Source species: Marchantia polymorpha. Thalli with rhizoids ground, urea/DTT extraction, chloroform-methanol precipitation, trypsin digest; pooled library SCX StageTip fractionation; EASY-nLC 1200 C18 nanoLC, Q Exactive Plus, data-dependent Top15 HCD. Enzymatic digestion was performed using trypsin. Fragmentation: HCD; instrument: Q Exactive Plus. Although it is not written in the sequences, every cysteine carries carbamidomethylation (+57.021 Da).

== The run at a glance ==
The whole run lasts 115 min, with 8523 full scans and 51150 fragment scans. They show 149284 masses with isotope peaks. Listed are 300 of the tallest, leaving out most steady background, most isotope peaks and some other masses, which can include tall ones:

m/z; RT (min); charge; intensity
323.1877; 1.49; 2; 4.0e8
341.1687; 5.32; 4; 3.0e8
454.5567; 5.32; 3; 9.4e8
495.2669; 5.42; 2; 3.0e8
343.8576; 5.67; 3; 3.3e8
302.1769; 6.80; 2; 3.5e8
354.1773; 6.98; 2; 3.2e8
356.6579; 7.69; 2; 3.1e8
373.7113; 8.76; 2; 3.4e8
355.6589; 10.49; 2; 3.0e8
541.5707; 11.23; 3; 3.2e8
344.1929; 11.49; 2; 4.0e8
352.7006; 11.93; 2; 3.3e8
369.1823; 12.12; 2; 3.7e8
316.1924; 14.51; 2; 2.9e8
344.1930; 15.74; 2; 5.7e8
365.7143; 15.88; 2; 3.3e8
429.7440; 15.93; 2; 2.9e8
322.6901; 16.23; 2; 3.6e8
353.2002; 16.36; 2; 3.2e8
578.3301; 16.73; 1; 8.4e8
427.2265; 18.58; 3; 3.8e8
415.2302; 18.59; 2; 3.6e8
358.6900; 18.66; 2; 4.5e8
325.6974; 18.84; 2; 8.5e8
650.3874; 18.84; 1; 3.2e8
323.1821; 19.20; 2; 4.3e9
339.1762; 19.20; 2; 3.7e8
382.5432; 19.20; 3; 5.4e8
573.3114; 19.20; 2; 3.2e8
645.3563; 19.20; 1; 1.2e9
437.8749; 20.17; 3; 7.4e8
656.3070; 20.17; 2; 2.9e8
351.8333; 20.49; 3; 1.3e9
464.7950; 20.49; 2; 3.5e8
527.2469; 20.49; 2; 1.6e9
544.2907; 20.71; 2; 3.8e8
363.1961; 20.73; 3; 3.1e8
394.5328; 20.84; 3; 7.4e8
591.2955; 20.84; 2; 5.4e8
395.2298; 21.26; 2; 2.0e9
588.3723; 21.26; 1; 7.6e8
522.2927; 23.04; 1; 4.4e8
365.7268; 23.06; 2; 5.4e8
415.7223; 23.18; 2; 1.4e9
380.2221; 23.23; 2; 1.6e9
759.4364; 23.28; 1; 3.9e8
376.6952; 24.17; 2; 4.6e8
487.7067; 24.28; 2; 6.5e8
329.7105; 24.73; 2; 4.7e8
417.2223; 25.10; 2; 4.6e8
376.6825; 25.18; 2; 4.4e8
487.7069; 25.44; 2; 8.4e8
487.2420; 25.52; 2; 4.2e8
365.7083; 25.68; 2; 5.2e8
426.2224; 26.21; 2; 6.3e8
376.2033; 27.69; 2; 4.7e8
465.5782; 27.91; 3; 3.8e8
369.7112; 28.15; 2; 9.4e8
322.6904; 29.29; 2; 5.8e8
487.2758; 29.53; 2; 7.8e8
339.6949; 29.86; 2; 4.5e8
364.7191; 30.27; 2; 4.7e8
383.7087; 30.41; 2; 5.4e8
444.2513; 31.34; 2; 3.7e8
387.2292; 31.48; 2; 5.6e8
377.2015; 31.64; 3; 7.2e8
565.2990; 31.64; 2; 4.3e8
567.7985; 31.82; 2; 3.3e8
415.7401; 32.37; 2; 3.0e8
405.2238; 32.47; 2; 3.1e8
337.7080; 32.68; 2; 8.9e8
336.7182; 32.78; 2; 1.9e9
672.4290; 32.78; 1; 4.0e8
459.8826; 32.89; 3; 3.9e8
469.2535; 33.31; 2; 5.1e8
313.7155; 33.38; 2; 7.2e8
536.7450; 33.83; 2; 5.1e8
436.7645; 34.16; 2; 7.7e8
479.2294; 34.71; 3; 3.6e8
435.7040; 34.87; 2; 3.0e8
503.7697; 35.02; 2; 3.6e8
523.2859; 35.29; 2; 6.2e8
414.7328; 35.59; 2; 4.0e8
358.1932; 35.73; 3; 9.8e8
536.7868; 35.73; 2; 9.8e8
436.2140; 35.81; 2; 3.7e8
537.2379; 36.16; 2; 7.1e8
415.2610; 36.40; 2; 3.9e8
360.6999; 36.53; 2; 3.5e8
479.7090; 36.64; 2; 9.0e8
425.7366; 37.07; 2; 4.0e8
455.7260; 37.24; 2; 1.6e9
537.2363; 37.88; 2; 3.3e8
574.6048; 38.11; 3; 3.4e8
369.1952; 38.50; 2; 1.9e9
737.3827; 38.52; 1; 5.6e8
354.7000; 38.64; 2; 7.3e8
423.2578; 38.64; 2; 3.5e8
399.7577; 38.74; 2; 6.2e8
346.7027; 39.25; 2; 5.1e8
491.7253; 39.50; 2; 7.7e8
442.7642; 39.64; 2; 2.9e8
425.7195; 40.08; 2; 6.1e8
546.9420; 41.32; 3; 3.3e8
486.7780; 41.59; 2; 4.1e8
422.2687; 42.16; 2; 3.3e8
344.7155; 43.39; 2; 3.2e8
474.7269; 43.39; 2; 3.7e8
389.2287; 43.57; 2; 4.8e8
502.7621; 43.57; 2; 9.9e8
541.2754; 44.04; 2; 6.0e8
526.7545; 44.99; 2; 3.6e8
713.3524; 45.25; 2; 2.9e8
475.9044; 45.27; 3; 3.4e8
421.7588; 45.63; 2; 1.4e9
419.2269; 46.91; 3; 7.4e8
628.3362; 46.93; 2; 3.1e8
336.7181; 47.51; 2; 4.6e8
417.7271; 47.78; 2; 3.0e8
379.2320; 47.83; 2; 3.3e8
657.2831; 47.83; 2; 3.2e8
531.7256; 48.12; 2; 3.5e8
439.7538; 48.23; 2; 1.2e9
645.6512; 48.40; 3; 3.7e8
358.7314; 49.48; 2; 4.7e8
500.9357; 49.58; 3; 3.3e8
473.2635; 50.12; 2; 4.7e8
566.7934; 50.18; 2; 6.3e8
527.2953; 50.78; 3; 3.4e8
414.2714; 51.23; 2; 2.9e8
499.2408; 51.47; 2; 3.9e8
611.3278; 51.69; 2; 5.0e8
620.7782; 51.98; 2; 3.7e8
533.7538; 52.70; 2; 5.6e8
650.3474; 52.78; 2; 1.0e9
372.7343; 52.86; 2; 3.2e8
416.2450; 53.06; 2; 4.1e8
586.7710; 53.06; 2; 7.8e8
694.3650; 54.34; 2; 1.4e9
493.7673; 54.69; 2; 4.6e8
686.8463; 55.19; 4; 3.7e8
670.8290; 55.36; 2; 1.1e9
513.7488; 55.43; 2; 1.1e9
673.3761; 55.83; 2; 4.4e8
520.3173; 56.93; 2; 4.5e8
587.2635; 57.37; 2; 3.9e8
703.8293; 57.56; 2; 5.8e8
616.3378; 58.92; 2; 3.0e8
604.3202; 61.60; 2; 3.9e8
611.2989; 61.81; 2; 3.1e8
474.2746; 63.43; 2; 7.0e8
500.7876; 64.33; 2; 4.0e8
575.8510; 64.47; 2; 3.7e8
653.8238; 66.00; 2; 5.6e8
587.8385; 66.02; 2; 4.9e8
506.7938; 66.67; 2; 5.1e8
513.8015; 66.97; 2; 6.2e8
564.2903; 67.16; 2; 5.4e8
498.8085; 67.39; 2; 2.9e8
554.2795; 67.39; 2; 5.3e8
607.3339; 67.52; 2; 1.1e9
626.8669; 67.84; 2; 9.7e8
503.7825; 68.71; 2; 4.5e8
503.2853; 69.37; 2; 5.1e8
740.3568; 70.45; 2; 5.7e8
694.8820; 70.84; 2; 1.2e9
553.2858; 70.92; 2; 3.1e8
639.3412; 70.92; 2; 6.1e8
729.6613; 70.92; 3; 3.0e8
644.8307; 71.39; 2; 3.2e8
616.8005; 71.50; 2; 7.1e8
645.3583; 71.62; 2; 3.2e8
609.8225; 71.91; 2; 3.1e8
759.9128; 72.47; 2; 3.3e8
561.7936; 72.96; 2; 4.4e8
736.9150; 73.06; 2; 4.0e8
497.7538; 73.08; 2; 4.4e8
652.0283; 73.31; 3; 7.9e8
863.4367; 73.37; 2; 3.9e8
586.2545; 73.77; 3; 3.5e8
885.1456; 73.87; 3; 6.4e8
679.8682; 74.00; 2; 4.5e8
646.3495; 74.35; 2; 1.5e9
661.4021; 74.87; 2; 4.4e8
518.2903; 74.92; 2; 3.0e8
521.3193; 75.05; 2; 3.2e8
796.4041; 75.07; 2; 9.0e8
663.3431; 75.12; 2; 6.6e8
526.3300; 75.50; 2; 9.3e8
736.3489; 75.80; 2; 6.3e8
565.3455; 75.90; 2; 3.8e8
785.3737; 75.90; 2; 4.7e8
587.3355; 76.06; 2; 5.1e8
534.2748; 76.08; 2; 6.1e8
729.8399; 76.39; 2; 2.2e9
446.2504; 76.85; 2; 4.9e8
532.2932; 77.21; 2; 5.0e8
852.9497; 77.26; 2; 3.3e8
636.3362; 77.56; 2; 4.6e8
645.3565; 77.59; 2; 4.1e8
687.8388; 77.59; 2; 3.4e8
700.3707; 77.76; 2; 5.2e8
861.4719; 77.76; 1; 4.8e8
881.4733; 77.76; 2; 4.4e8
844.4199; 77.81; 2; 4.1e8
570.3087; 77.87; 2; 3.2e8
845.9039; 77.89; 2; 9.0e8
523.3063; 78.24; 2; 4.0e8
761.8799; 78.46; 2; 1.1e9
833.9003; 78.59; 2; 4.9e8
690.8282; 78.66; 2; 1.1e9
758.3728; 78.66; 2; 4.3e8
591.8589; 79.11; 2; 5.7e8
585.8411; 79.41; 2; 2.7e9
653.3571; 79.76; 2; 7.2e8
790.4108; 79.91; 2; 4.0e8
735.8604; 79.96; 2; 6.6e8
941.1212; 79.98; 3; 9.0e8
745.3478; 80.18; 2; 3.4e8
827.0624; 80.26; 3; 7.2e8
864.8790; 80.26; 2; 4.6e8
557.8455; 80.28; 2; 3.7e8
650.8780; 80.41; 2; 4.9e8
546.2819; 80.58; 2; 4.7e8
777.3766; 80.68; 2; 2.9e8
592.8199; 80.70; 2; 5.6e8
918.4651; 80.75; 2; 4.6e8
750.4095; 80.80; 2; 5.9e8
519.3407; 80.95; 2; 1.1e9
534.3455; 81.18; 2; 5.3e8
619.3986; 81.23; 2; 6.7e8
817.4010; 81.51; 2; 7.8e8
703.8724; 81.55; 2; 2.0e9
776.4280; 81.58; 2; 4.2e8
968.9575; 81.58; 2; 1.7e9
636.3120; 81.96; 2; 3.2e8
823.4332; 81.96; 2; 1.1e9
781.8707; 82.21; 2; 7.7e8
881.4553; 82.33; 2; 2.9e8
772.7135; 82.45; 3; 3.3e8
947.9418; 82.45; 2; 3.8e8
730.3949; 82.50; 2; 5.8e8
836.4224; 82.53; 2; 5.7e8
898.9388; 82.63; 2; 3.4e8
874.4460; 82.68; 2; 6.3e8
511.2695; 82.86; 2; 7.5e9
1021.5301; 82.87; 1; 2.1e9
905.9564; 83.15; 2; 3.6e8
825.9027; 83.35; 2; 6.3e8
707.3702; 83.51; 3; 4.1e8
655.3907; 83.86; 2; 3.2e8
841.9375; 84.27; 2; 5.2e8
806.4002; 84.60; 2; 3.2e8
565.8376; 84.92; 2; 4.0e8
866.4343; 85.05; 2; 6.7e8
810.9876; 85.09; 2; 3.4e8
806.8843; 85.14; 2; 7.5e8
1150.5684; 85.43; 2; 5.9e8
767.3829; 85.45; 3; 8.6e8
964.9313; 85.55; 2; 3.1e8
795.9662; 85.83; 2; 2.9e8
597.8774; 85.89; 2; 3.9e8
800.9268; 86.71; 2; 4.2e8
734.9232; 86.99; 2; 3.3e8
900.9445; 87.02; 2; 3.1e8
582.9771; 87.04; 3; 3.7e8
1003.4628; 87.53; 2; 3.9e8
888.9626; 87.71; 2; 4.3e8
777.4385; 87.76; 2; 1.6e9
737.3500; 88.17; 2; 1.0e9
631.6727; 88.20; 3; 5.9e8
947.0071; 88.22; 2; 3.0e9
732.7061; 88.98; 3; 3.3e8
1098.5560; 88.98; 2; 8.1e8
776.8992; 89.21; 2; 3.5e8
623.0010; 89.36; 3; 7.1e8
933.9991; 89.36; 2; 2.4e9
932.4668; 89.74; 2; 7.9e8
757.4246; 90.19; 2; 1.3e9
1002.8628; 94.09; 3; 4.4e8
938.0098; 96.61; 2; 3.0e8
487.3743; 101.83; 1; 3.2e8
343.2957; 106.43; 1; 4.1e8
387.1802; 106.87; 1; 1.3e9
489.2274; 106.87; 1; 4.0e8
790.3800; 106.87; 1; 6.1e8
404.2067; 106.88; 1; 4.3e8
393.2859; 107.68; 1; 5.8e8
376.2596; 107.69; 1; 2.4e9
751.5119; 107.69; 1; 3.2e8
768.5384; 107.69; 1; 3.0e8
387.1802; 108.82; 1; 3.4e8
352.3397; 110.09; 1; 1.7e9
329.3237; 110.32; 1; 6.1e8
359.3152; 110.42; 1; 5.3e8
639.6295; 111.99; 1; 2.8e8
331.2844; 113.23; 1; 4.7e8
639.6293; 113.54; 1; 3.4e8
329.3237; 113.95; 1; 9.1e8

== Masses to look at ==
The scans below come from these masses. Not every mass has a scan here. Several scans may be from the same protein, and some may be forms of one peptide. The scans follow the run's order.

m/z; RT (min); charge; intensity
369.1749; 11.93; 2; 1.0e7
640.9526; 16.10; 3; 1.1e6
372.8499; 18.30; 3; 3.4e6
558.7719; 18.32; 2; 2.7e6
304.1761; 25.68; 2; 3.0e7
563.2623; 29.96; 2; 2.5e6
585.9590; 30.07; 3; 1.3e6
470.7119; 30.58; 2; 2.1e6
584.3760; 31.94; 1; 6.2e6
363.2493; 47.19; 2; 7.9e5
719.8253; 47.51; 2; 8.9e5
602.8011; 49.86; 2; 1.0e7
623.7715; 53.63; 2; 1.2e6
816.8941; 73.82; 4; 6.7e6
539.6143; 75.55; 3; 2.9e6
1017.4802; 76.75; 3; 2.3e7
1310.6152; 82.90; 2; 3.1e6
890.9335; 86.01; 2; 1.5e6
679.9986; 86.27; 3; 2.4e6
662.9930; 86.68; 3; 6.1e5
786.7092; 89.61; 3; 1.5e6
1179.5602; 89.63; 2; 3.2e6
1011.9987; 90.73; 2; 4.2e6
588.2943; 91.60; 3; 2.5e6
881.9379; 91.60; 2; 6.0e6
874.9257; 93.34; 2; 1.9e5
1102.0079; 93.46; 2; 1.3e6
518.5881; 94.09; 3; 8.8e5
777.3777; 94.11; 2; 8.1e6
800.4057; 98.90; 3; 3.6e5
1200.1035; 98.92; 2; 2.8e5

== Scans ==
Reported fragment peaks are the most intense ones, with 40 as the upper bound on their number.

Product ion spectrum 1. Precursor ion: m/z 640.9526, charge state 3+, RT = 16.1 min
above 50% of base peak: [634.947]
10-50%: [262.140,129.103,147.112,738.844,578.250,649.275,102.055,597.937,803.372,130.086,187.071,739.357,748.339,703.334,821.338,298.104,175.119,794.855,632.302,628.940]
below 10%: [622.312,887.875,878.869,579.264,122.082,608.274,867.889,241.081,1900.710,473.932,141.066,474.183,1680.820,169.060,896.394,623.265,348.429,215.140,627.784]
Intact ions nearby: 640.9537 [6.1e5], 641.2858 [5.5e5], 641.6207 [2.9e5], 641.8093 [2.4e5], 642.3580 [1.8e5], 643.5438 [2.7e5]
Interpretation: EGEEAKREEDVGSNEDK (99%)
Protein: Rieske domain-containing protein (Mp_7g01120, A0AAF6BUY4)
Fragment ions: 102.055 a_1, 129.103 y_1-H2O, 130.086 y_1-NH3, 147.112 y_1, 169.060 b_2-H2O, 187.071 b_2, 262.140 y_2, 298.104 b_3-H2O, 578.250 b_10-H2O++, 597.937 y_16+++, 627.784 b_11-H2O++, 634.947 precursor-H2O+++, 649.275 y_6, 703.334 y_12++, 738.844 y_13++, 748.339 y_7, 794.855 y_14-NH3++, 803.372 y_14++, 821.338 b_15-H2O++, 867.889 y_15++, 878.869 b_16-H2O++, 887.875 b_16++, 896.394 y_16++

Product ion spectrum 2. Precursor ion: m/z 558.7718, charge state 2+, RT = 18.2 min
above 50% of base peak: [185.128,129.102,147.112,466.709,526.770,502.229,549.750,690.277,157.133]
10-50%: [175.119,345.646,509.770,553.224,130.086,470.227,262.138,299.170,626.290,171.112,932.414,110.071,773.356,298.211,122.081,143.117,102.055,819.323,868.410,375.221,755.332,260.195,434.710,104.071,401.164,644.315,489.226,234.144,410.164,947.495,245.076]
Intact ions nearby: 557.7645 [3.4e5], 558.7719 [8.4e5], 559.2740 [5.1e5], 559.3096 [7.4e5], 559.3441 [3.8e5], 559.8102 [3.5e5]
Interpretation: LALEHGDM(+15.99)SK (99%)
Protein: Oxysterol-binding protein (AXG93_2278s1210, A0A176WI65)
Fragment ions: 102.055 imm(E), 110.071 imm(H), 129.102 y_1-H2O, 130.086 y_1-NH3, 147.112 y_1, 157.133 a_2, 185.128 b_2, 234.144 y_2, 298.211 b_3, 345.646 y_6++, 401.164 y_7-H2O++, 410.164 y_7++, 434.710 y_8-CH4SO++, 466.709 y_8++, 470.227 y_9-CH4SO++, 489.226 y_5-CH4SO, 502.229 y_9++, 526.770 precursor-CH4SO++, 553.224 y_5, 626.290 y_6-CH4SO, 690.277 y_6, 755.332 y_7-CH4SO, 819.323 y_7, 868.410 y_8-CH4SO, 932.414 y_8

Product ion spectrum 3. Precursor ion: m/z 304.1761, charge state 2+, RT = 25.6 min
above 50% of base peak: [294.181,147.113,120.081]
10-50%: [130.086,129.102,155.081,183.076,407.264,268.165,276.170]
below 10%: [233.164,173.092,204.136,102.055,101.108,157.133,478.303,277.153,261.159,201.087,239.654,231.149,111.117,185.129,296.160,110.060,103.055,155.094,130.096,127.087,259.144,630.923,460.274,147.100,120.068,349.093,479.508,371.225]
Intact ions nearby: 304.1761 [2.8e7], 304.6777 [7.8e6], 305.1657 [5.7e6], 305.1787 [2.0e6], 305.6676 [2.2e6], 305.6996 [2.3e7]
Interpretation: unidentified

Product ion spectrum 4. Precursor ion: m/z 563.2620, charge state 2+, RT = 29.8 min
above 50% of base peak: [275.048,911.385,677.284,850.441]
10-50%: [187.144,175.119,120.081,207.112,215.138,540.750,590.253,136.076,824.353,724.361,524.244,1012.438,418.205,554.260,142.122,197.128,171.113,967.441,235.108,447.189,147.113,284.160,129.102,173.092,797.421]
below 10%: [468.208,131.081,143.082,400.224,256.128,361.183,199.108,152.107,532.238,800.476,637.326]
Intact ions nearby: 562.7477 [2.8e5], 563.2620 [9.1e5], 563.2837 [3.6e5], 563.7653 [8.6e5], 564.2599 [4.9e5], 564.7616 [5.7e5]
Interpretation: LTSFSGDQDR (99%)
Protein: Phytanoyl-CoA dioxygenase (AXG93_1860s1190, A0A176VEQ0)
Fragment ions: 120.081 imm(F), 175.119 y_1, 187.144 a_2, 197.128 b_2-H2O, 207.112 SF-CO internal, 215.138 b_2, 235.108 SF internal, 284.160 b_3-H2O, 418.205 y_3, 447.189 y_8-H2O++, 554.260 precursor-H2O++, 590.253 y_5, 677.284 y_6, 824.353 y_7, 911.385 y_8, 1012.438 y_9

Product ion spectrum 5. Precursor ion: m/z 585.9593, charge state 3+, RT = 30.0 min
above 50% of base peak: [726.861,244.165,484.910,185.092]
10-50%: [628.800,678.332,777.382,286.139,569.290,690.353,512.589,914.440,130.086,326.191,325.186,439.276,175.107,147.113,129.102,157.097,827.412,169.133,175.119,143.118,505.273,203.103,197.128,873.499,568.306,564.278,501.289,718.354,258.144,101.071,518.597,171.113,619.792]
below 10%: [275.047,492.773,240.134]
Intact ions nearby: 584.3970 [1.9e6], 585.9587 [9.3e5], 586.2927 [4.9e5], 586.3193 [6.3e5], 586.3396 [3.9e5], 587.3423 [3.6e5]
Interpretation: TTTPVENVSHGQGSSVR (99%)
Protein: SWI/SNF complex subunit SWI3D (AXG93_3986s1110, A0A176VTG7)
Fragment ions: 101.071 imm(Q), 169.133 PV-CO internal, 175.107 a_2, 175.119 y_1, 185.092 b_2-H2O, 197.128 PV internal, 203.103 b_2, 286.139 b_3-H2O, 484.910 y_14+++, 505.273 y_5, 564.278 y_11++, 619.792 y_12-H2O++, 628.800 y_12++, 678.332 y_13++, 690.353 y_7, 718.354 y_14-NH3++, 726.861 y_14++, 777.382 y_15++, 827.412 y_8, 914.440 y_9

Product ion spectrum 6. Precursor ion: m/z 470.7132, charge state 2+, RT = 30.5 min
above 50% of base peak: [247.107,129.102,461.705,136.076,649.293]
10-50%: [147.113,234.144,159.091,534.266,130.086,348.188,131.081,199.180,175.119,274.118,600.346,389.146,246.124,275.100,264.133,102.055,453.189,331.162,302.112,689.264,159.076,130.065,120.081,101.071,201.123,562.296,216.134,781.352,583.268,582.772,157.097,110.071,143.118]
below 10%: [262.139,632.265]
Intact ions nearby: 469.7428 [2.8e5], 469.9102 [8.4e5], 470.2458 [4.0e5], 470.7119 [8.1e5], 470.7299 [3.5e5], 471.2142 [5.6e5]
Interpretation: QYDWNSK (98%)
Protein: WHY domain class transcription factor (Mp_3g01640, A0AAF6AWD8)
Fragment ions: 101.071 a_1, 129.102 y_1-H2O, 130.086 y_1-NH3, 136.076 imm(Y), 147.113 y_1, 159.091 imm(W), 216.134 y_2-H2O, 234.144 y_2, 264.133 a_2, 274.118 b_2-H2O, 275.100 b_2-NH3, 302.112 DW internal, 331.162 y_3-NH3, 348.188 y_3, 389.146 b_3-H2O, 461.705 precursor-H2O++, 534.266 y_4, 632.265 y_5-NH3, 649.293 y_5, 689.264 b_5-H2O

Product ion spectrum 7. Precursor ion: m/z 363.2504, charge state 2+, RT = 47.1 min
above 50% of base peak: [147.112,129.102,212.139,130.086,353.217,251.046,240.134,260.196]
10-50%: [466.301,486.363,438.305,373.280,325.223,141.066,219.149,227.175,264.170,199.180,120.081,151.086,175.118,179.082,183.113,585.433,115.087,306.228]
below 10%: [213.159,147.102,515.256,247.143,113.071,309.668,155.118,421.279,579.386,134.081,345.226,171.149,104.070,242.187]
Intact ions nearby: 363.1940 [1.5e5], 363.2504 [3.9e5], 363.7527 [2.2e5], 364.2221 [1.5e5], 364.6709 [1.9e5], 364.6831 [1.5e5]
Interpretation: no reliable match

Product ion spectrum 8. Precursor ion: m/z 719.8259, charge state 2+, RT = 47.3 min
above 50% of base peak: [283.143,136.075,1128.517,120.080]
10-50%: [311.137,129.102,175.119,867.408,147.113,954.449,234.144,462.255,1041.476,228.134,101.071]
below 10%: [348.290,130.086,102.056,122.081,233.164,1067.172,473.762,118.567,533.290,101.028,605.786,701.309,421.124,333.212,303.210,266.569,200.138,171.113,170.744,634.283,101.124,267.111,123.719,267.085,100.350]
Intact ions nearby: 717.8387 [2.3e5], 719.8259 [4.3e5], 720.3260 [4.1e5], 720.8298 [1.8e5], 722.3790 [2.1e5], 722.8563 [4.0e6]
Interpretation: YFSSSGNYAEVSK (99%)
Protein: Rieske domain-containing protein (Mp_7g01120, A0AAF6BUY4)
Fragment ions: 102.056 imm(E), 120.080 imm(F), 129.102 y_1-H2O, 130.086 y_1-NH3, 136.075 imm(Y), 147.113 y_1, 234.144 y_2, 283.143 a_2, 311.137 b_2, 333.212 y_3, 462.255 y_4, 533.290 y_5, 867.408 y_8, 954.449 y_9, 1041.476 y_10, 1128.517 y_11

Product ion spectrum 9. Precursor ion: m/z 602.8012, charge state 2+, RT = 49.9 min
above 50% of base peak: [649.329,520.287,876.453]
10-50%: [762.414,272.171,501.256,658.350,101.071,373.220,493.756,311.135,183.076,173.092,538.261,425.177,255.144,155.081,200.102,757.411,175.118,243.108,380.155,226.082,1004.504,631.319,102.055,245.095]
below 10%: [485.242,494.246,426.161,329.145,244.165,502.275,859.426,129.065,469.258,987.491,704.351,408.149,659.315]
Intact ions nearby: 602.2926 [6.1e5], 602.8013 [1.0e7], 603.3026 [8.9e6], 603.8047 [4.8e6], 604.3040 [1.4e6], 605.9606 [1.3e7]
Interpretation: EAQNLEFTPR (99%)
Protein: Oxysterol-binding protein (AXG93_2278s1210, A0A176WI65)
Fragment ions: 101.071 imm(Q), 102.055 a_1, 173.092 a_2, 175.118 y_1, 183.076 b_2-H2O, 200.102 AQ internal, 243.108 QN internal, 255.144 y_2-NH3, 272.171 y_2, 311.135 b_3-H2O, 329.145 b_3, 373.220 y_3, 425.177 b_4-H2O, 426.161 b_4-NH3, 493.756 y_8-H2O++, 494.246 y_8-NH3++, 502.275 y_4-H2O, 520.287 y_4, 538.261 b_5-H2O, 631.319 y_5-H2O, 649.329 y_5, 762.414 y_6, 859.426 y_7-NH3, 876.453 y_7, 987.491 y_8-NH3

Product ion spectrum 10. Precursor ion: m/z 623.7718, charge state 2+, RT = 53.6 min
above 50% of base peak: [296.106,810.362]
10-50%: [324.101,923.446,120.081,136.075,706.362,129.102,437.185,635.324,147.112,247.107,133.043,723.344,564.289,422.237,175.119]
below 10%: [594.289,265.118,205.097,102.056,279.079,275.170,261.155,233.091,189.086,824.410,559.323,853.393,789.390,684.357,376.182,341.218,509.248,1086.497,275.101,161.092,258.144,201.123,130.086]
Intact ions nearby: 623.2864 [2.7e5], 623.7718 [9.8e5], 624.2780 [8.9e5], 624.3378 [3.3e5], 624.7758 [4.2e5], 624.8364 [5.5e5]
Interpretation: CYISEGDFQK (99%)
Protein: PROP1-like PPR domain-containing protein (Mp_7g04570, A0AAF6BW47)
Fragment ions: 102.056 imm(E), 120.081 imm(F), 129.102 y_1-H2O, 130.086 y_1-NH3, 133.043 a_1, 136.075 imm(Y), 147.112 y_1, 201.123 IS internal, 258.144 y_2-NH3, 275.170 y_2, 296.106 a_2, 324.101 b_2, 422.237 y_3, 437.185 b_3, 594.289 y_5, 810.362 y_7, 923.446 y_8, 1086.497 y_9
Looks chimeric with: TSGFM(+15.99)AAFAGNR/2 at m/z 623.29, with 175.119 y_1, 189.086 b_2, 564.289 y_5, 635.324 y_6, 706.362 y_7, 853.393 y_8

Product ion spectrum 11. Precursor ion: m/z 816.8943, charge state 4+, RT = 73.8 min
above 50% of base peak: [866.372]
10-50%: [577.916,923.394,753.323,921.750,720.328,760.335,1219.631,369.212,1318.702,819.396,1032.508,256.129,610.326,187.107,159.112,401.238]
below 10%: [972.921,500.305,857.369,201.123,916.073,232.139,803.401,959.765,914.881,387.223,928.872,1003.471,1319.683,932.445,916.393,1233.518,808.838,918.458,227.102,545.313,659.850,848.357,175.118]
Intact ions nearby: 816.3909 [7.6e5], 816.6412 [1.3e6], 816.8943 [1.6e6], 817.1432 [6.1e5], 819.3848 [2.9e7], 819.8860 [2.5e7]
Interpretation: VSSLLPGHEGLEVVNPEGSQDDAEEEANKGR with an M+2 precursor (99%)
Protein: Oxysterol-binding protein (AXG93_2278s1210, A0A176WI65)
Fragment ions: 159.112 a_2, 175.118 y_1, 187.107 b_2, 201.123 SL internal, 227.102 PE internal, 232.139 y_2, 256.129 b_3-H2O, 369.212 b_4-H2O, 387.223 b_4, 401.238 SSLL internal, 500.305 b_5, 545.313 y_5, 577.916 y_16+++, 659.850 b_13++, 753.323 y_14++, 803.401 y_7, 808.838 y_15-H2O++, 857.369 y_16-H2O++, 866.372 y_16++, 914.881 y_17-NH3++, 921.750 y_26+++, 923.394 y_17++, 932.445 y_8, 972.921 y_18++, 1003.471 y_9, 1219.631 b_12, 1233.518 y_11, 1318.702 b_13

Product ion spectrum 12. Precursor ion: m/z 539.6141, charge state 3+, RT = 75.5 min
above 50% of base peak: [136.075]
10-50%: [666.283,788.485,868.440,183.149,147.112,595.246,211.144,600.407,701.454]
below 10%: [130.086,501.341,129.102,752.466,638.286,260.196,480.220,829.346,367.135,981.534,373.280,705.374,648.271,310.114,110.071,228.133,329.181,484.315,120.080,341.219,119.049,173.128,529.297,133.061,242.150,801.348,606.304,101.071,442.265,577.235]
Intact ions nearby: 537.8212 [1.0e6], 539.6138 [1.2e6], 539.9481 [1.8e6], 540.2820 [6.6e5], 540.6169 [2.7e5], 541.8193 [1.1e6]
Interpretation: DGHGIDAYSTVQLIK (99%)
Protein: PROP1-like PPR domain-containing protein (Mp_7g04570, A0AAF6BW47)
Fragment ions: 101.071 imm(Q), 110.071 imm(H), 129.102 y_1-H2O, 130.086 y_1-NH3, 136.075 imm(Y), 147.112 y_1, 228.133 VQ internal, 242.150 QL internal, 260.196 y_2, 310.114 b_3, 329.181 TVQ internal, 341.219 VQL internal, 367.135 b_4, 373.280 y_3, 442.265 TVQL internal, 480.220 b_5, 484.315 y_4-NH3, 501.341 y_4, 577.235 b_6-H2O, 595.246 b_6, 600.407 y_5, 638.286 a_7, 648.271 b_7-H2O, 666.283 b_7, 701.454 y_6, 788.485 y_7, 801.348 a_8, 829.346 b_8

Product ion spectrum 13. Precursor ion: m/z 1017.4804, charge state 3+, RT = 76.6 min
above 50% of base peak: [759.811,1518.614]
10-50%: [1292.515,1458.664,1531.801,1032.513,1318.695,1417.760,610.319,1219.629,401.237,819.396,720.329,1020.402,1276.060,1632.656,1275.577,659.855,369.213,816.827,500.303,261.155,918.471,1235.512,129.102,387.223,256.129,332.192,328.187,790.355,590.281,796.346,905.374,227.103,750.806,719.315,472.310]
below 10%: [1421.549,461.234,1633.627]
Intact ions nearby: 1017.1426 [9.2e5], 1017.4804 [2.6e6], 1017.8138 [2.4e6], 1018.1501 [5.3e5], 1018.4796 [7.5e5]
Interpretation: VSSLLPGHEGLEVVNPEGSQDDAEEEANK with an M+1 precursor (99%)
Protein: Oxysterol-binding protein (AXG93_2278s1210, A0A176WI65)
Fragment ions: 129.102 y_1-H2O, 227.103 PE internal, 256.129 b_3-H2O, 261.155 y_2, 328.187 EVV internal, 332.192 y_3, 369.213 b_4-H2O, 387.223 b_4, 401.237 SSLL internal, 461.234 y_4, 472.310 a_5, 500.303 b_5, 590.281 y_5, 610.319 b_12++, 659.855 b_13++, 719.315 y_6, 750.806 y_14-H2O++, 759.811 y_14++, 790.355 y_7, 816.827 y_15++, 905.374 y_8, 1020.402 y_9, 1219.629 b_12, 1235.512 y_11, 1275.577 y_24++, 1292.515 y_12, 1318.695 b_13, 1417.760 b_14, 1421.549 y_13, 1518.614 y_14, 1531.801 b_15, 1632.656 y_15

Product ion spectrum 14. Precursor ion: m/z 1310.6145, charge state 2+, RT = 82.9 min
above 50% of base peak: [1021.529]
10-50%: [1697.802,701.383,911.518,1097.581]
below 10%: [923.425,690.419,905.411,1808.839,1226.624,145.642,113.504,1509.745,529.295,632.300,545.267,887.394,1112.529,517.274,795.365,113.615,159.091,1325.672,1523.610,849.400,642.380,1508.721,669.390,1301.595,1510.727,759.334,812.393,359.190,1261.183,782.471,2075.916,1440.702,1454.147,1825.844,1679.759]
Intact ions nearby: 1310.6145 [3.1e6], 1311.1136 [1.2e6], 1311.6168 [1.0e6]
Interpretation: WSTGLSYQPCDVEGEPLPNTELK (90%)
Protein: Oxysterol-binding protein (AXG93_2278s1210, A0A176WI65)
Fragment ions: 159.091 imm(W), 359.190 STGL internal, 517.274 a_5, 545.267 b_5, 632.300 b_6, 701.383 y_6, 795.365 b_7, 849.400 y_15++, 905.411 b_8-H2O, 911.518 y_8, 923.425 b_8, 1097.581 y_10, 1226.624 y_11, 1301.595 precursor-H2O++, 1325.672 y_12, 1440.702 y_13, 1697.802 y_15, 1808.839 y_16-NH3, 1825.844 y_16

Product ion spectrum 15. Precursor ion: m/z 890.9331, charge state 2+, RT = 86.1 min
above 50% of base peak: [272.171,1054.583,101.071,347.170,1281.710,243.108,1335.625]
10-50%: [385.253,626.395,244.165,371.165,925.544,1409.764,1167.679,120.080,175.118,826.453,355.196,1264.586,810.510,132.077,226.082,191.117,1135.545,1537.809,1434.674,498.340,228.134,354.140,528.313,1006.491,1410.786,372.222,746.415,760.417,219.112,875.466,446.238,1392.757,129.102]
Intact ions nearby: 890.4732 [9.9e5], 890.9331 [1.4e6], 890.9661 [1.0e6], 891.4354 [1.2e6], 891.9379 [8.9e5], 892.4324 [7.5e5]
Interpretation: AFQVAEEMEAFGVQPK (99%)
Protein: PROP1-like PPR domain-containing protein (Mp_7g04570, A0AAF6BW47)
Fragment ions: 101.071 imm(Q), 120.080 imm(F), 129.102 y_1-H2O, 191.117 a_2, 219.112 b_2, 244.165 y_2, 347.170 b_3, 355.196 y_3-NH3, 372.222 y_3, 446.238 b_4, 528.313 y_5, 746.415 y_7, 875.466 y_8, 1006.491 y_9, 1135.545 y_10, 1264.586 y_11, 1335.625 y_12, 1434.674 y_13

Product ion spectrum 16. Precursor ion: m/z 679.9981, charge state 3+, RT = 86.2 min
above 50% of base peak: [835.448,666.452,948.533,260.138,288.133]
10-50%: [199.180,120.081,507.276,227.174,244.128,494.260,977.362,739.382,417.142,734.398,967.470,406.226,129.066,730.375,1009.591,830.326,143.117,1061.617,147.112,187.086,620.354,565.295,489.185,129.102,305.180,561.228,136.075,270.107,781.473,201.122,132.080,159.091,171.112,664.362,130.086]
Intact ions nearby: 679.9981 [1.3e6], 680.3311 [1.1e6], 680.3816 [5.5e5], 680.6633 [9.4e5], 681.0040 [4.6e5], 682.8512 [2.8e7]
Interpretation: TWADSPGDM(+15.99)ILTNLTTGTK (99%)
Protein: Oxysterol-binding protein (AXG93_2278s1210, A0A176WI65)
Fragment ions: 129.102 y_1-H2O, 130.086 y_1-NH3, 147.112 y_1, 159.091 imm(W), 199.180 IL-CO internal, 227.174 IL internal, 260.138 a_2, 270.107 PGD internal, 288.133 b_2, 305.180 y_3, 406.226 y_4, 417.142 PGDM(+15.99) internal, 507.276 y_5, 561.228 b_5, 620.354 y_6, 730.375 y_14-H2O++, 734.398 y_7, 739.382 y_14++, 830.326 b_8, 835.448 y_8, 948.533 y_9, 977.362 b_9, 1061.617 y_10
Looks chimeric with: TSNPINVVFVSSEVAPYSK/3 at m/z 680.02, with 494.260 y_4, 565.295 y_5, 664.362 y_6, 967.470 y_9

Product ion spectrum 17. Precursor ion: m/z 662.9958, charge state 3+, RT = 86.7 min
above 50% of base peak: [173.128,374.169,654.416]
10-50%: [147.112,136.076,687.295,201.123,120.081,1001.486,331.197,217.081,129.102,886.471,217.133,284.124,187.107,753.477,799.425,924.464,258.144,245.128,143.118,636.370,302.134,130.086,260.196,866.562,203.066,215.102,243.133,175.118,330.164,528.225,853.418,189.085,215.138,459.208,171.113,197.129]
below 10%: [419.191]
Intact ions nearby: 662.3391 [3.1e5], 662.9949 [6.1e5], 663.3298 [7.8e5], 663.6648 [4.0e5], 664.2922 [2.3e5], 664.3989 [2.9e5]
Interpretation: SLPFEPTDVDSYNYVIK (90%)
Protein: PROP1-like PPR domain-containing protein (Mp_7g04570, A0AAF6BW47)
Fragment ions: 120.081 imm(F), 129.102 y_1-H2O, 130.086 y_1-NH3, 136.076 imm(Y), 147.112 y_1, 173.128 a_2, 201.123 b_2, 260.196 y_2, 284.124 VDS-H2O internal, 302.134 VDS internal, 374.169 PFE internal, 528.225 PTDVD internal, 636.370 y_5, 687.295 PFEPTD internal, 799.425 y_6, 886.471 y_7, 1001.486 y_8

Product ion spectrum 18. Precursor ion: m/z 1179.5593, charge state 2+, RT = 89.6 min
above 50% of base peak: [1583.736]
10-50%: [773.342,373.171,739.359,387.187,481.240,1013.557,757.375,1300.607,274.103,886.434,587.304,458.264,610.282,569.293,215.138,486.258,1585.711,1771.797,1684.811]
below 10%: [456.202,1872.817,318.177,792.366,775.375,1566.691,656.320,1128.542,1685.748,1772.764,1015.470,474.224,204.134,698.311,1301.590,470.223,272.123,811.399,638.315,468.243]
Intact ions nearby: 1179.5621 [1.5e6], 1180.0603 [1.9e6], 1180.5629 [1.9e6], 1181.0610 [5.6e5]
Interpretation: LTGDVTSTPWGDLEIYEYNGK (99%)
Protein: Oxysterol-binding protein (AXG93_2278s1210, A0A176WI65)
Fragment ions: 204.134 y_2, 215.138 b_2, 272.123 GDV internal, 274.103 TGD internal, 318.177 y_3, 373.171 TGDV internal, 387.187 b_4, 468.243 b_5-H2O, 481.240 y_4, 486.258 b_5, 569.293 b_6-H2O, 587.304 b_6, 610.282 y_5, 656.320 b_7-H2O, 698.311 PWGDLE internal, 757.375 b_8-H2O, 773.342 y_6, 775.375 b_8, 792.366 y_13++, 886.434 y_7, 1015.470 y_8, 1128.542 y_9, 1300.607 y_11, 1566.691 y_13-NH3, 1583.736 y_13, 1684.811 y_14, 1771.797 y_15

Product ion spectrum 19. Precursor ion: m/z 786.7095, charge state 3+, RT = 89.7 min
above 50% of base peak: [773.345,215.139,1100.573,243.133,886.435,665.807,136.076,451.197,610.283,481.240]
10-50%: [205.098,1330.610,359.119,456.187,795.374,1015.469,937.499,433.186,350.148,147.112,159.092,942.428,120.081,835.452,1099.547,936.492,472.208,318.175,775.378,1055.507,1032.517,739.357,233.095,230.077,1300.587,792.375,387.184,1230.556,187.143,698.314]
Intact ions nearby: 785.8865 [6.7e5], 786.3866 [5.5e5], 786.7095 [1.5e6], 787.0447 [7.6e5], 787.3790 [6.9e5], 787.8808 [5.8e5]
The same neutral mass as scan 18, at another charge and at about the same time. The peaks in common include that scan's y_3, y_4, y_5, y_6, y_7, y_8, y_11 and y_13++.
Interpretation: LTGDVTSTPWGDLEIYEYNGK (99%)
Protein: Oxysterol-binding protein (AXG93_2278s1210, A0A176WI65)
Fragment ions: 136.076 imm(Y), 147.112 y_1, 159.092 imm(W), 187.143 a_2, 215.139 b_2, 243.133 LE internal, 318.175 y_3, 387.184 b_4, 456.187 PWGD internal, 481.240 y_4, 610.283 y_5, 698.314 PWGDLE internal, 773.345 y_6, 775.378 b_8, 792.375 y_13++, 886.435 y_7, 1015.469 y_8, 1230.556 b_12, 1300.587 y_11

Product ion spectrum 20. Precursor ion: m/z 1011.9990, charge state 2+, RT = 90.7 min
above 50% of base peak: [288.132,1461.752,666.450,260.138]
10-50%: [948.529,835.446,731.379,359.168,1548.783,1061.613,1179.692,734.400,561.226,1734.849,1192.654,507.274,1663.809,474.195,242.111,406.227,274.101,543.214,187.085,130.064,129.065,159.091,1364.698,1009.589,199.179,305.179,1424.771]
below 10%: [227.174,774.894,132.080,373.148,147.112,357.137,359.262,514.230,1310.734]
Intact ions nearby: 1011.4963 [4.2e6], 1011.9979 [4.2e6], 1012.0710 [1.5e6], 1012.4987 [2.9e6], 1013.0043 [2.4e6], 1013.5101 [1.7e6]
Interpretation: TWADSPGDMILTNLTTGTK with an M+1 precursor (99%)
Protein: Oxysterol-binding protein (AXG93_2278s1210, A0A176WI65)
Fragment ions: 147.112 y_1, 159.091 imm(W), 199.179 IL-CO internal, 227.174 IL internal, 242.111 SPG internal, 260.138 a_2, 274.101 ADS internal, 288.132 b_2, 305.179 y_3, 357.137 DSPG internal, 359.168 b_3, 373.148 WAD internal, 406.227 y_4, 474.195 b_4, 507.274 y_5, 514.230 PGDMI internal, 543.214 b_5-H2O, 561.226 b_5, 731.379 y_14++, 734.400 y_7, 774.894 y_15++, 835.446 y_8, 948.529 y_9, 1061.613 y_10, 1192.654 y_11, 1364.698 y_13, 1461.752 y_14, 1548.783 y_15, 1663.809 y_16, 1734.849 y_17

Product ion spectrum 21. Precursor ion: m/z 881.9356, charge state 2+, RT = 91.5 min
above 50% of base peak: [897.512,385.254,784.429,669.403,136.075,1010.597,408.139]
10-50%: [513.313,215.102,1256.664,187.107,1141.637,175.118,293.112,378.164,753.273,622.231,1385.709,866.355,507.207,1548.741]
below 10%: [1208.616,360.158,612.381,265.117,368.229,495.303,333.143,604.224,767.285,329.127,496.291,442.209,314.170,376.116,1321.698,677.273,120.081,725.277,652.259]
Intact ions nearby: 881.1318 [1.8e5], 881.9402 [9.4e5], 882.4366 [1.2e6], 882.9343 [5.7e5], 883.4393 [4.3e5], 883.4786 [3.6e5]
Interpretation: DVYEDMLLDGVQPLR (99%)
Protein: PROP1-like PPR domain-containing protein (Mp_7g04570, A0AAF6BW47)
Fragment ions: 136.075 imm(Y), 175.118 y_1, 187.107 a_2, 215.102 b_2, 265.117 YE-CO internal, 293.112 YE internal, 360.158 b_3-H2O, 368.229 y_3-NH3, 376.116 EDM internal, 378.164 b_3, 385.254 y_3, 408.139 YED internal, 495.303 y_4-H2O, 496.291 y_4-NH3, 507.207 b_4, 513.313 y_4, 604.224 b_5-H2O, 612.381 y_5, 622.231 b_5, 669.403 y_6, 725.277 a_6, 753.273 b_6, 784.429 y_7, 866.355 b_7, 897.512 y_8, 1010.597 y_9, 1141.637 y_10, 1256.664 y_11, 1385.709 y_12

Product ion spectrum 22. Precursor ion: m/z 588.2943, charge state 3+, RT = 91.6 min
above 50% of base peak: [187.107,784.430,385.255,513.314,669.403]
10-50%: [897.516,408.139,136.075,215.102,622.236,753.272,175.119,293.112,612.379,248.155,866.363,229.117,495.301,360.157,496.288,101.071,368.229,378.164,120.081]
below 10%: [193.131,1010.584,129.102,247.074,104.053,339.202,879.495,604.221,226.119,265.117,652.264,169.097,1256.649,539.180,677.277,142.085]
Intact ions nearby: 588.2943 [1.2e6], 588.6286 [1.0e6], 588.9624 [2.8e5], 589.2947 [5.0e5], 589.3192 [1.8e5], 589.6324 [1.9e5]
Same neutral mass as scan 21, at another charge and at about the same time. Recurring here: that scan's y_3, y_4, y_5, y_6, y_7, y_8, y_9 and y_11.
Interpretation: DVYEDMLLDGVQPLR (99%)
Protein: PROP1-like PPR domain-containing protein (Mp_7g04570, A0AAF6BW47)
Fragment ions: 101.071 imm(Q), 104.053 imm(M), 136.075 imm(Y), 175.119 y_1, 187.107 a_2, 193.131 y_3++, 215.102 b_2, 226.119 QP internal, 229.117 LD internal, 247.074 DM internal, 265.117 YE-CO internal, 293.112 YE internal, 339.202 QPL internal, 360.157 b_3-H2O, 368.229 y_3-NH3, 378.164 b_3, 385.255 y_3, 408.139 YED internal, 495.301 y_4-H2O, 496.288 y_4-NH3, 513.314 y_4, 539.180 YEDM internal, 604.221 b_5-H2O, 612.379 y_5, 622.236 b_5, 669.403 y_6, 753.272 b_6, 784.430 y_7, 866.363 b_7, 879.495 y_8-H2O, 897.516 y_8, 1010.584 y_9, 1256.649 y_11

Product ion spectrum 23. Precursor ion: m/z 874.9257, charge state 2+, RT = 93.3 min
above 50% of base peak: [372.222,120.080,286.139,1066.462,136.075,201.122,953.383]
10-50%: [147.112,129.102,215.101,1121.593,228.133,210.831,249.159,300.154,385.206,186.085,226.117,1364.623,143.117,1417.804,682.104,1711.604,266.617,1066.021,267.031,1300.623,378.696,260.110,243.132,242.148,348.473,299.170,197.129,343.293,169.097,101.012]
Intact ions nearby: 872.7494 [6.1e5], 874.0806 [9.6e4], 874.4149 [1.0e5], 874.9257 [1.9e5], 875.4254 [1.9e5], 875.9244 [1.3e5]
Interpretation: DVAVANIIWDM(+15.99)MQAR (50%); DVAVANIIWDMM(+15.99)QAR (35%)
Positional isomers that this scan does not fully resolve.
Protein: PROP1-like PPR domain-containing protein (Mp_7g04570, A0AAF6BW47)
Fragment ions (top candidate): 215.101 b_2, 242.148 AVA internal, 286.139 b_3, 299.170 ANI internal, 385.206 b_4, 953.383 y_7, 1066.462 y_8, 1364.623 y_11

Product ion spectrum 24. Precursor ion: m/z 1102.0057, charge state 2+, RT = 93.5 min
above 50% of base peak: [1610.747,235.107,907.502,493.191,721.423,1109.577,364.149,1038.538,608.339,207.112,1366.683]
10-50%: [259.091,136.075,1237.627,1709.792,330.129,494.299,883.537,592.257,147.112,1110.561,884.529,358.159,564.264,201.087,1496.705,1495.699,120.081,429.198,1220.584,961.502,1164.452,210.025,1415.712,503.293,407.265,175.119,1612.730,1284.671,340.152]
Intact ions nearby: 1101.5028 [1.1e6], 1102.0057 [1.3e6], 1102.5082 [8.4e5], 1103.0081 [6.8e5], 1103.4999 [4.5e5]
Interpretation: unidentified

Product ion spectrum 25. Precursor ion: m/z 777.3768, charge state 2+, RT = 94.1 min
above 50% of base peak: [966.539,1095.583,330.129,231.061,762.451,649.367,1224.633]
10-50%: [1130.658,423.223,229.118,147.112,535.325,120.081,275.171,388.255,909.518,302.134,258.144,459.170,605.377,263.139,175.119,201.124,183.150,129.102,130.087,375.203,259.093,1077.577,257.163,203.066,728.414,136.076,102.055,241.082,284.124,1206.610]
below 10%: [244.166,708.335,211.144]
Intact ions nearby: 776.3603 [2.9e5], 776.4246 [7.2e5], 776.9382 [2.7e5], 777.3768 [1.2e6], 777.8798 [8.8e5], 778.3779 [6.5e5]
Interpretation: DDVEEGFLNFLQK (99%)
Protein: PROP1-like PPR domain-containing protein (Mp_7g04570, A0AAF6BW47)
Fragment ions: 102.055 imm(E), 120.081 imm(F), 129.102 y_1-H2O, 130.087 y_1-NH3, 147.112 y_1, 201.124 VE-CO internal, 203.066 a_2, 229.118 VE internal, 231.061 b_2, 241.082 EE-H2O internal, 257.163 y_2-H2O, 258.144 y_2-NH3, 259.093 EE internal, 275.171 y_2, 302.134 a_3, 330.129 b_3, 375.203 FLN internal, 388.255 y_3, 459.170 b_4, 535.325 y_4, 649.367 y_5, 762.451 y_6, 909.518 y_7, 966.539 y_8, 1077.577 y_9-H2O, 1095.583 y_9, 1206.610 y_10-H2O, 1224.633 y_10

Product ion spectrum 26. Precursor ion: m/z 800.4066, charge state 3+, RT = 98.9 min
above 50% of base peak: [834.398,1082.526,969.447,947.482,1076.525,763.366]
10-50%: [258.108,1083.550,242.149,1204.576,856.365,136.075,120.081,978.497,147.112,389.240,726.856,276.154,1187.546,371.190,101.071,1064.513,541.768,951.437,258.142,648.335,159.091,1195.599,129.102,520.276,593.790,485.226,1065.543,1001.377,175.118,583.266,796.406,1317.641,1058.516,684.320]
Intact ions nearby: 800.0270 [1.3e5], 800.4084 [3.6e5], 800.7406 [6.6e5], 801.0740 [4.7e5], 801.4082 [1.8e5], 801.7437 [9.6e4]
Interpretation: TPSSPDVDGLLLQEIADQMLEK (99%)
Protein: serine C-palmitoyltransferase (MARPO_0025s0004, A0A2R6XB09)
Fragment ions: 101.071 imm(Q), 129.102 y_1-H2O, 147.112 y_1, 242.149 LQ internal, 258.108 QE internal, 258.142 a_3, 276.154 y_2, 371.190 LQE internal, 389.240 y_3, 520.276 y_4, 583.266 PSSPDV internal, 593.790 y_10-H2O++, 648.335 y_5, 684.320 b_7, 763.366 y_6, 834.398 y_7, 856.365 b_9, 947.482 y_8, 951.437 b_10-H2O, 969.447 b_10, 1058.516 y_9-H2O, 1064.513 b_11-H2O, 1076.525 y_9, 1082.526 b_11, 1187.546 y_10-NH3, 1204.576 y_10

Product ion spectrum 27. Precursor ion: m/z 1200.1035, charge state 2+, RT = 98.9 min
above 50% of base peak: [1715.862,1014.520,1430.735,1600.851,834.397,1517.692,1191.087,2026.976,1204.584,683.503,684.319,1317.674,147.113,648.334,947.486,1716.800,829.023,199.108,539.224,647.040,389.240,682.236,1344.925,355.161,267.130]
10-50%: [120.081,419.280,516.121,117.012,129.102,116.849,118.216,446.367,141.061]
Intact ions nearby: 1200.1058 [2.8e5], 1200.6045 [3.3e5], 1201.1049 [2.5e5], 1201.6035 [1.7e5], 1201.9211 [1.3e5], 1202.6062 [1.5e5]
Same neutral mass as scan 26, at another charge and at about the same time. Recurring here: scan 26's b_7, y_1, y_3, y_5, y_7, y_8 and y_10.
Interpretation: TPSSPDVDGLLLQEIADQMLEK (99%)
Protein: serine C-palmitoyltransferase (MARPO_0025s0004, A0A2R6XB09)
Fragment ions: 129.102 y_1-H2O, 147.113 y_1, 199.108 b_2, 355.161 b_4-H2O, 389.240 y_3, 648.334 y_5, 684.319 b_7, 834.397 y_7, 947.486 y_8, 1191.087 precursor-H2O++, 1204.584 y_10, 1317.674 y_11, 1430.735 y_12, 1600.851 y_14, 1715.862 y_15

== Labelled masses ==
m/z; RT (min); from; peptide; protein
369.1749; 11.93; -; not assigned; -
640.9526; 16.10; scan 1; EGEEAKREEDVGSNEDK; Rieske domain-containing protein (A0AAF6BUY4)
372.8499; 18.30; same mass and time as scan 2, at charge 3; LALEHGDM(+15.99)SK; Oxysterol-binding protein (A0A176WI65)
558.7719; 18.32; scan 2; LALEHGDM(+15.99)SK; Oxysterol-binding protein (A0A176WI65)
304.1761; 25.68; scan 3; not assigned; -
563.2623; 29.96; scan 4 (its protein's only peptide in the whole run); LTSFSGDQDR; Phytanoyl-CoA dioxygenase (A0A176VEQ0) (rests on one peptide)
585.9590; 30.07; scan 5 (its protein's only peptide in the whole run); TTTPVENVSHGQGSSVR; SWI/SNF complex subunit SWI3D (A0A176VTG7) (rests on one peptide)
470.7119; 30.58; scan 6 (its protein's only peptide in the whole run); QYDWNSK; WHY domain class transcription factor (A0AAF6AWD8) (rests on one peptide)
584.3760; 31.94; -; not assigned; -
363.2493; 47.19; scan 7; not assigned; -
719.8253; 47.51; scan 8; YFSSSGNYAEVSK; Rieske domain-containing protein (A0AAF6BUY4)
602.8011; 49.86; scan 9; EAQNLEFTPR; Oxysterol-binding protein (A0A176WI65)
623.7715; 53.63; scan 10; CYISEGDFQK; PROP1-like PPR domain-containing protein (A0AAF6BW47)
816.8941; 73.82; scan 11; VSSLLPGHEGLEVVNPEGSQDDAEEEANKGR with an M+2 precursor; Oxysterol-binding protein (A0A176WI65)
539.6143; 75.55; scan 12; DGHGIDAYSTVQLIK; PROP1-like PPR domain-containing protein (A0AAF6BW47)
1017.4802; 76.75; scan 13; VSSLLPGHEGLEVVNPEGSQDDAEEEANK with an M+1 precursor; Oxysterol-binding protein (A0A176WI65)
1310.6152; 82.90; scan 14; WSTGLSYQPCDVEGEPLPNTELK; Oxysterol-binding protein (A0A176WI65)
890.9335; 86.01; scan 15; AFQVAEEMEAFGVQPK; PROP1-like PPR domain-containing protein (A0AAF6BW47)
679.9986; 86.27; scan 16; TWADSPGDM(+15.99)ILTNLTTGTK; Oxysterol-binding protein (A0A176WI65)
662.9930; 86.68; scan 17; SLPFEPTDVDSYNYVIK; PROP1-like PPR domain-containing protein (A0AAF6BW47)
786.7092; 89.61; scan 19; LTGDVTSTPWGDLEIYEYNGK; Oxysterol-binding protein (A0A176WI65)
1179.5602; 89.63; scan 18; LTGDVTSTPWGDLEIYEYNGK; Oxysterol-binding protein (A0A176WI65)
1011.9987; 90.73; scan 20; TWADSPGDMILTNLTTGTK with an M+1 precursor; Oxysterol-binding protein (A0A176WI65)
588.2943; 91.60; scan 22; DVYEDMLLDGVQPLR; PROP1-like PPR domain-containing protein (A0AAF6BW47)
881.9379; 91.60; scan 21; DVYEDMLLDGVQPLR; PROP1-like PPR domain-containing protein (A0AAF6BW47)
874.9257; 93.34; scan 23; DVAVANIIWDM(+15.99)MQAR (site uncertain); PROP1-like PPR domain-containing protein (A0AAF6BW47)
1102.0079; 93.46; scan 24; not assigned; -
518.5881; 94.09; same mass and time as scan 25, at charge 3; DDVEEGFLNFLQK; PROP1-like PPR domain-containing protein (A0AAF6BW47)
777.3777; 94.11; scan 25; DDVEEGFLNFLQK; PROP1-like PPR domain-containing protein (A0AAF6BW47)
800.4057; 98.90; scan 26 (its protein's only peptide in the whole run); TPSSPDVDGLLLQEIADQMLEK; serine C-palmitoyltransferase (A0A2R6XB09) (rests on one peptide)
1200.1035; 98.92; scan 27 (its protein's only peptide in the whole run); TPSSPDVDGLLLQEIADQMLEK; serine C-palmitoyltransferase (A0A2R6XB09) (rests on one peptide)

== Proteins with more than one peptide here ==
- Scans 1 and 8: 2 peptides of Rieske domain-containing protein (Mp_7g01120, A0AAF6BUY4). These scans cover residues 115-131 and 439-451 of its 587 residues.
- Scans 2, 9, 11, 13, 14, 16, 18, 19 and 20: 7 peptides of Oxysterol-binding protein (AXG93_2278s1210, A0A176WI65). These scans cover residues 122-152, 329-347, 384-406, 451-460, 480-489 and 493-513 of its 564 residues.
- Scans 10, 12, 15, 17, 21, 22, 23 and 25: 7 peptides of PROP1-like PPR domain-containing protein (Mp_7g04570, A0AAF6BW47). These scans cover residues 68-84, 97-111, 165-180, 268-280, 323-347 and 419-433 of its 542 residues.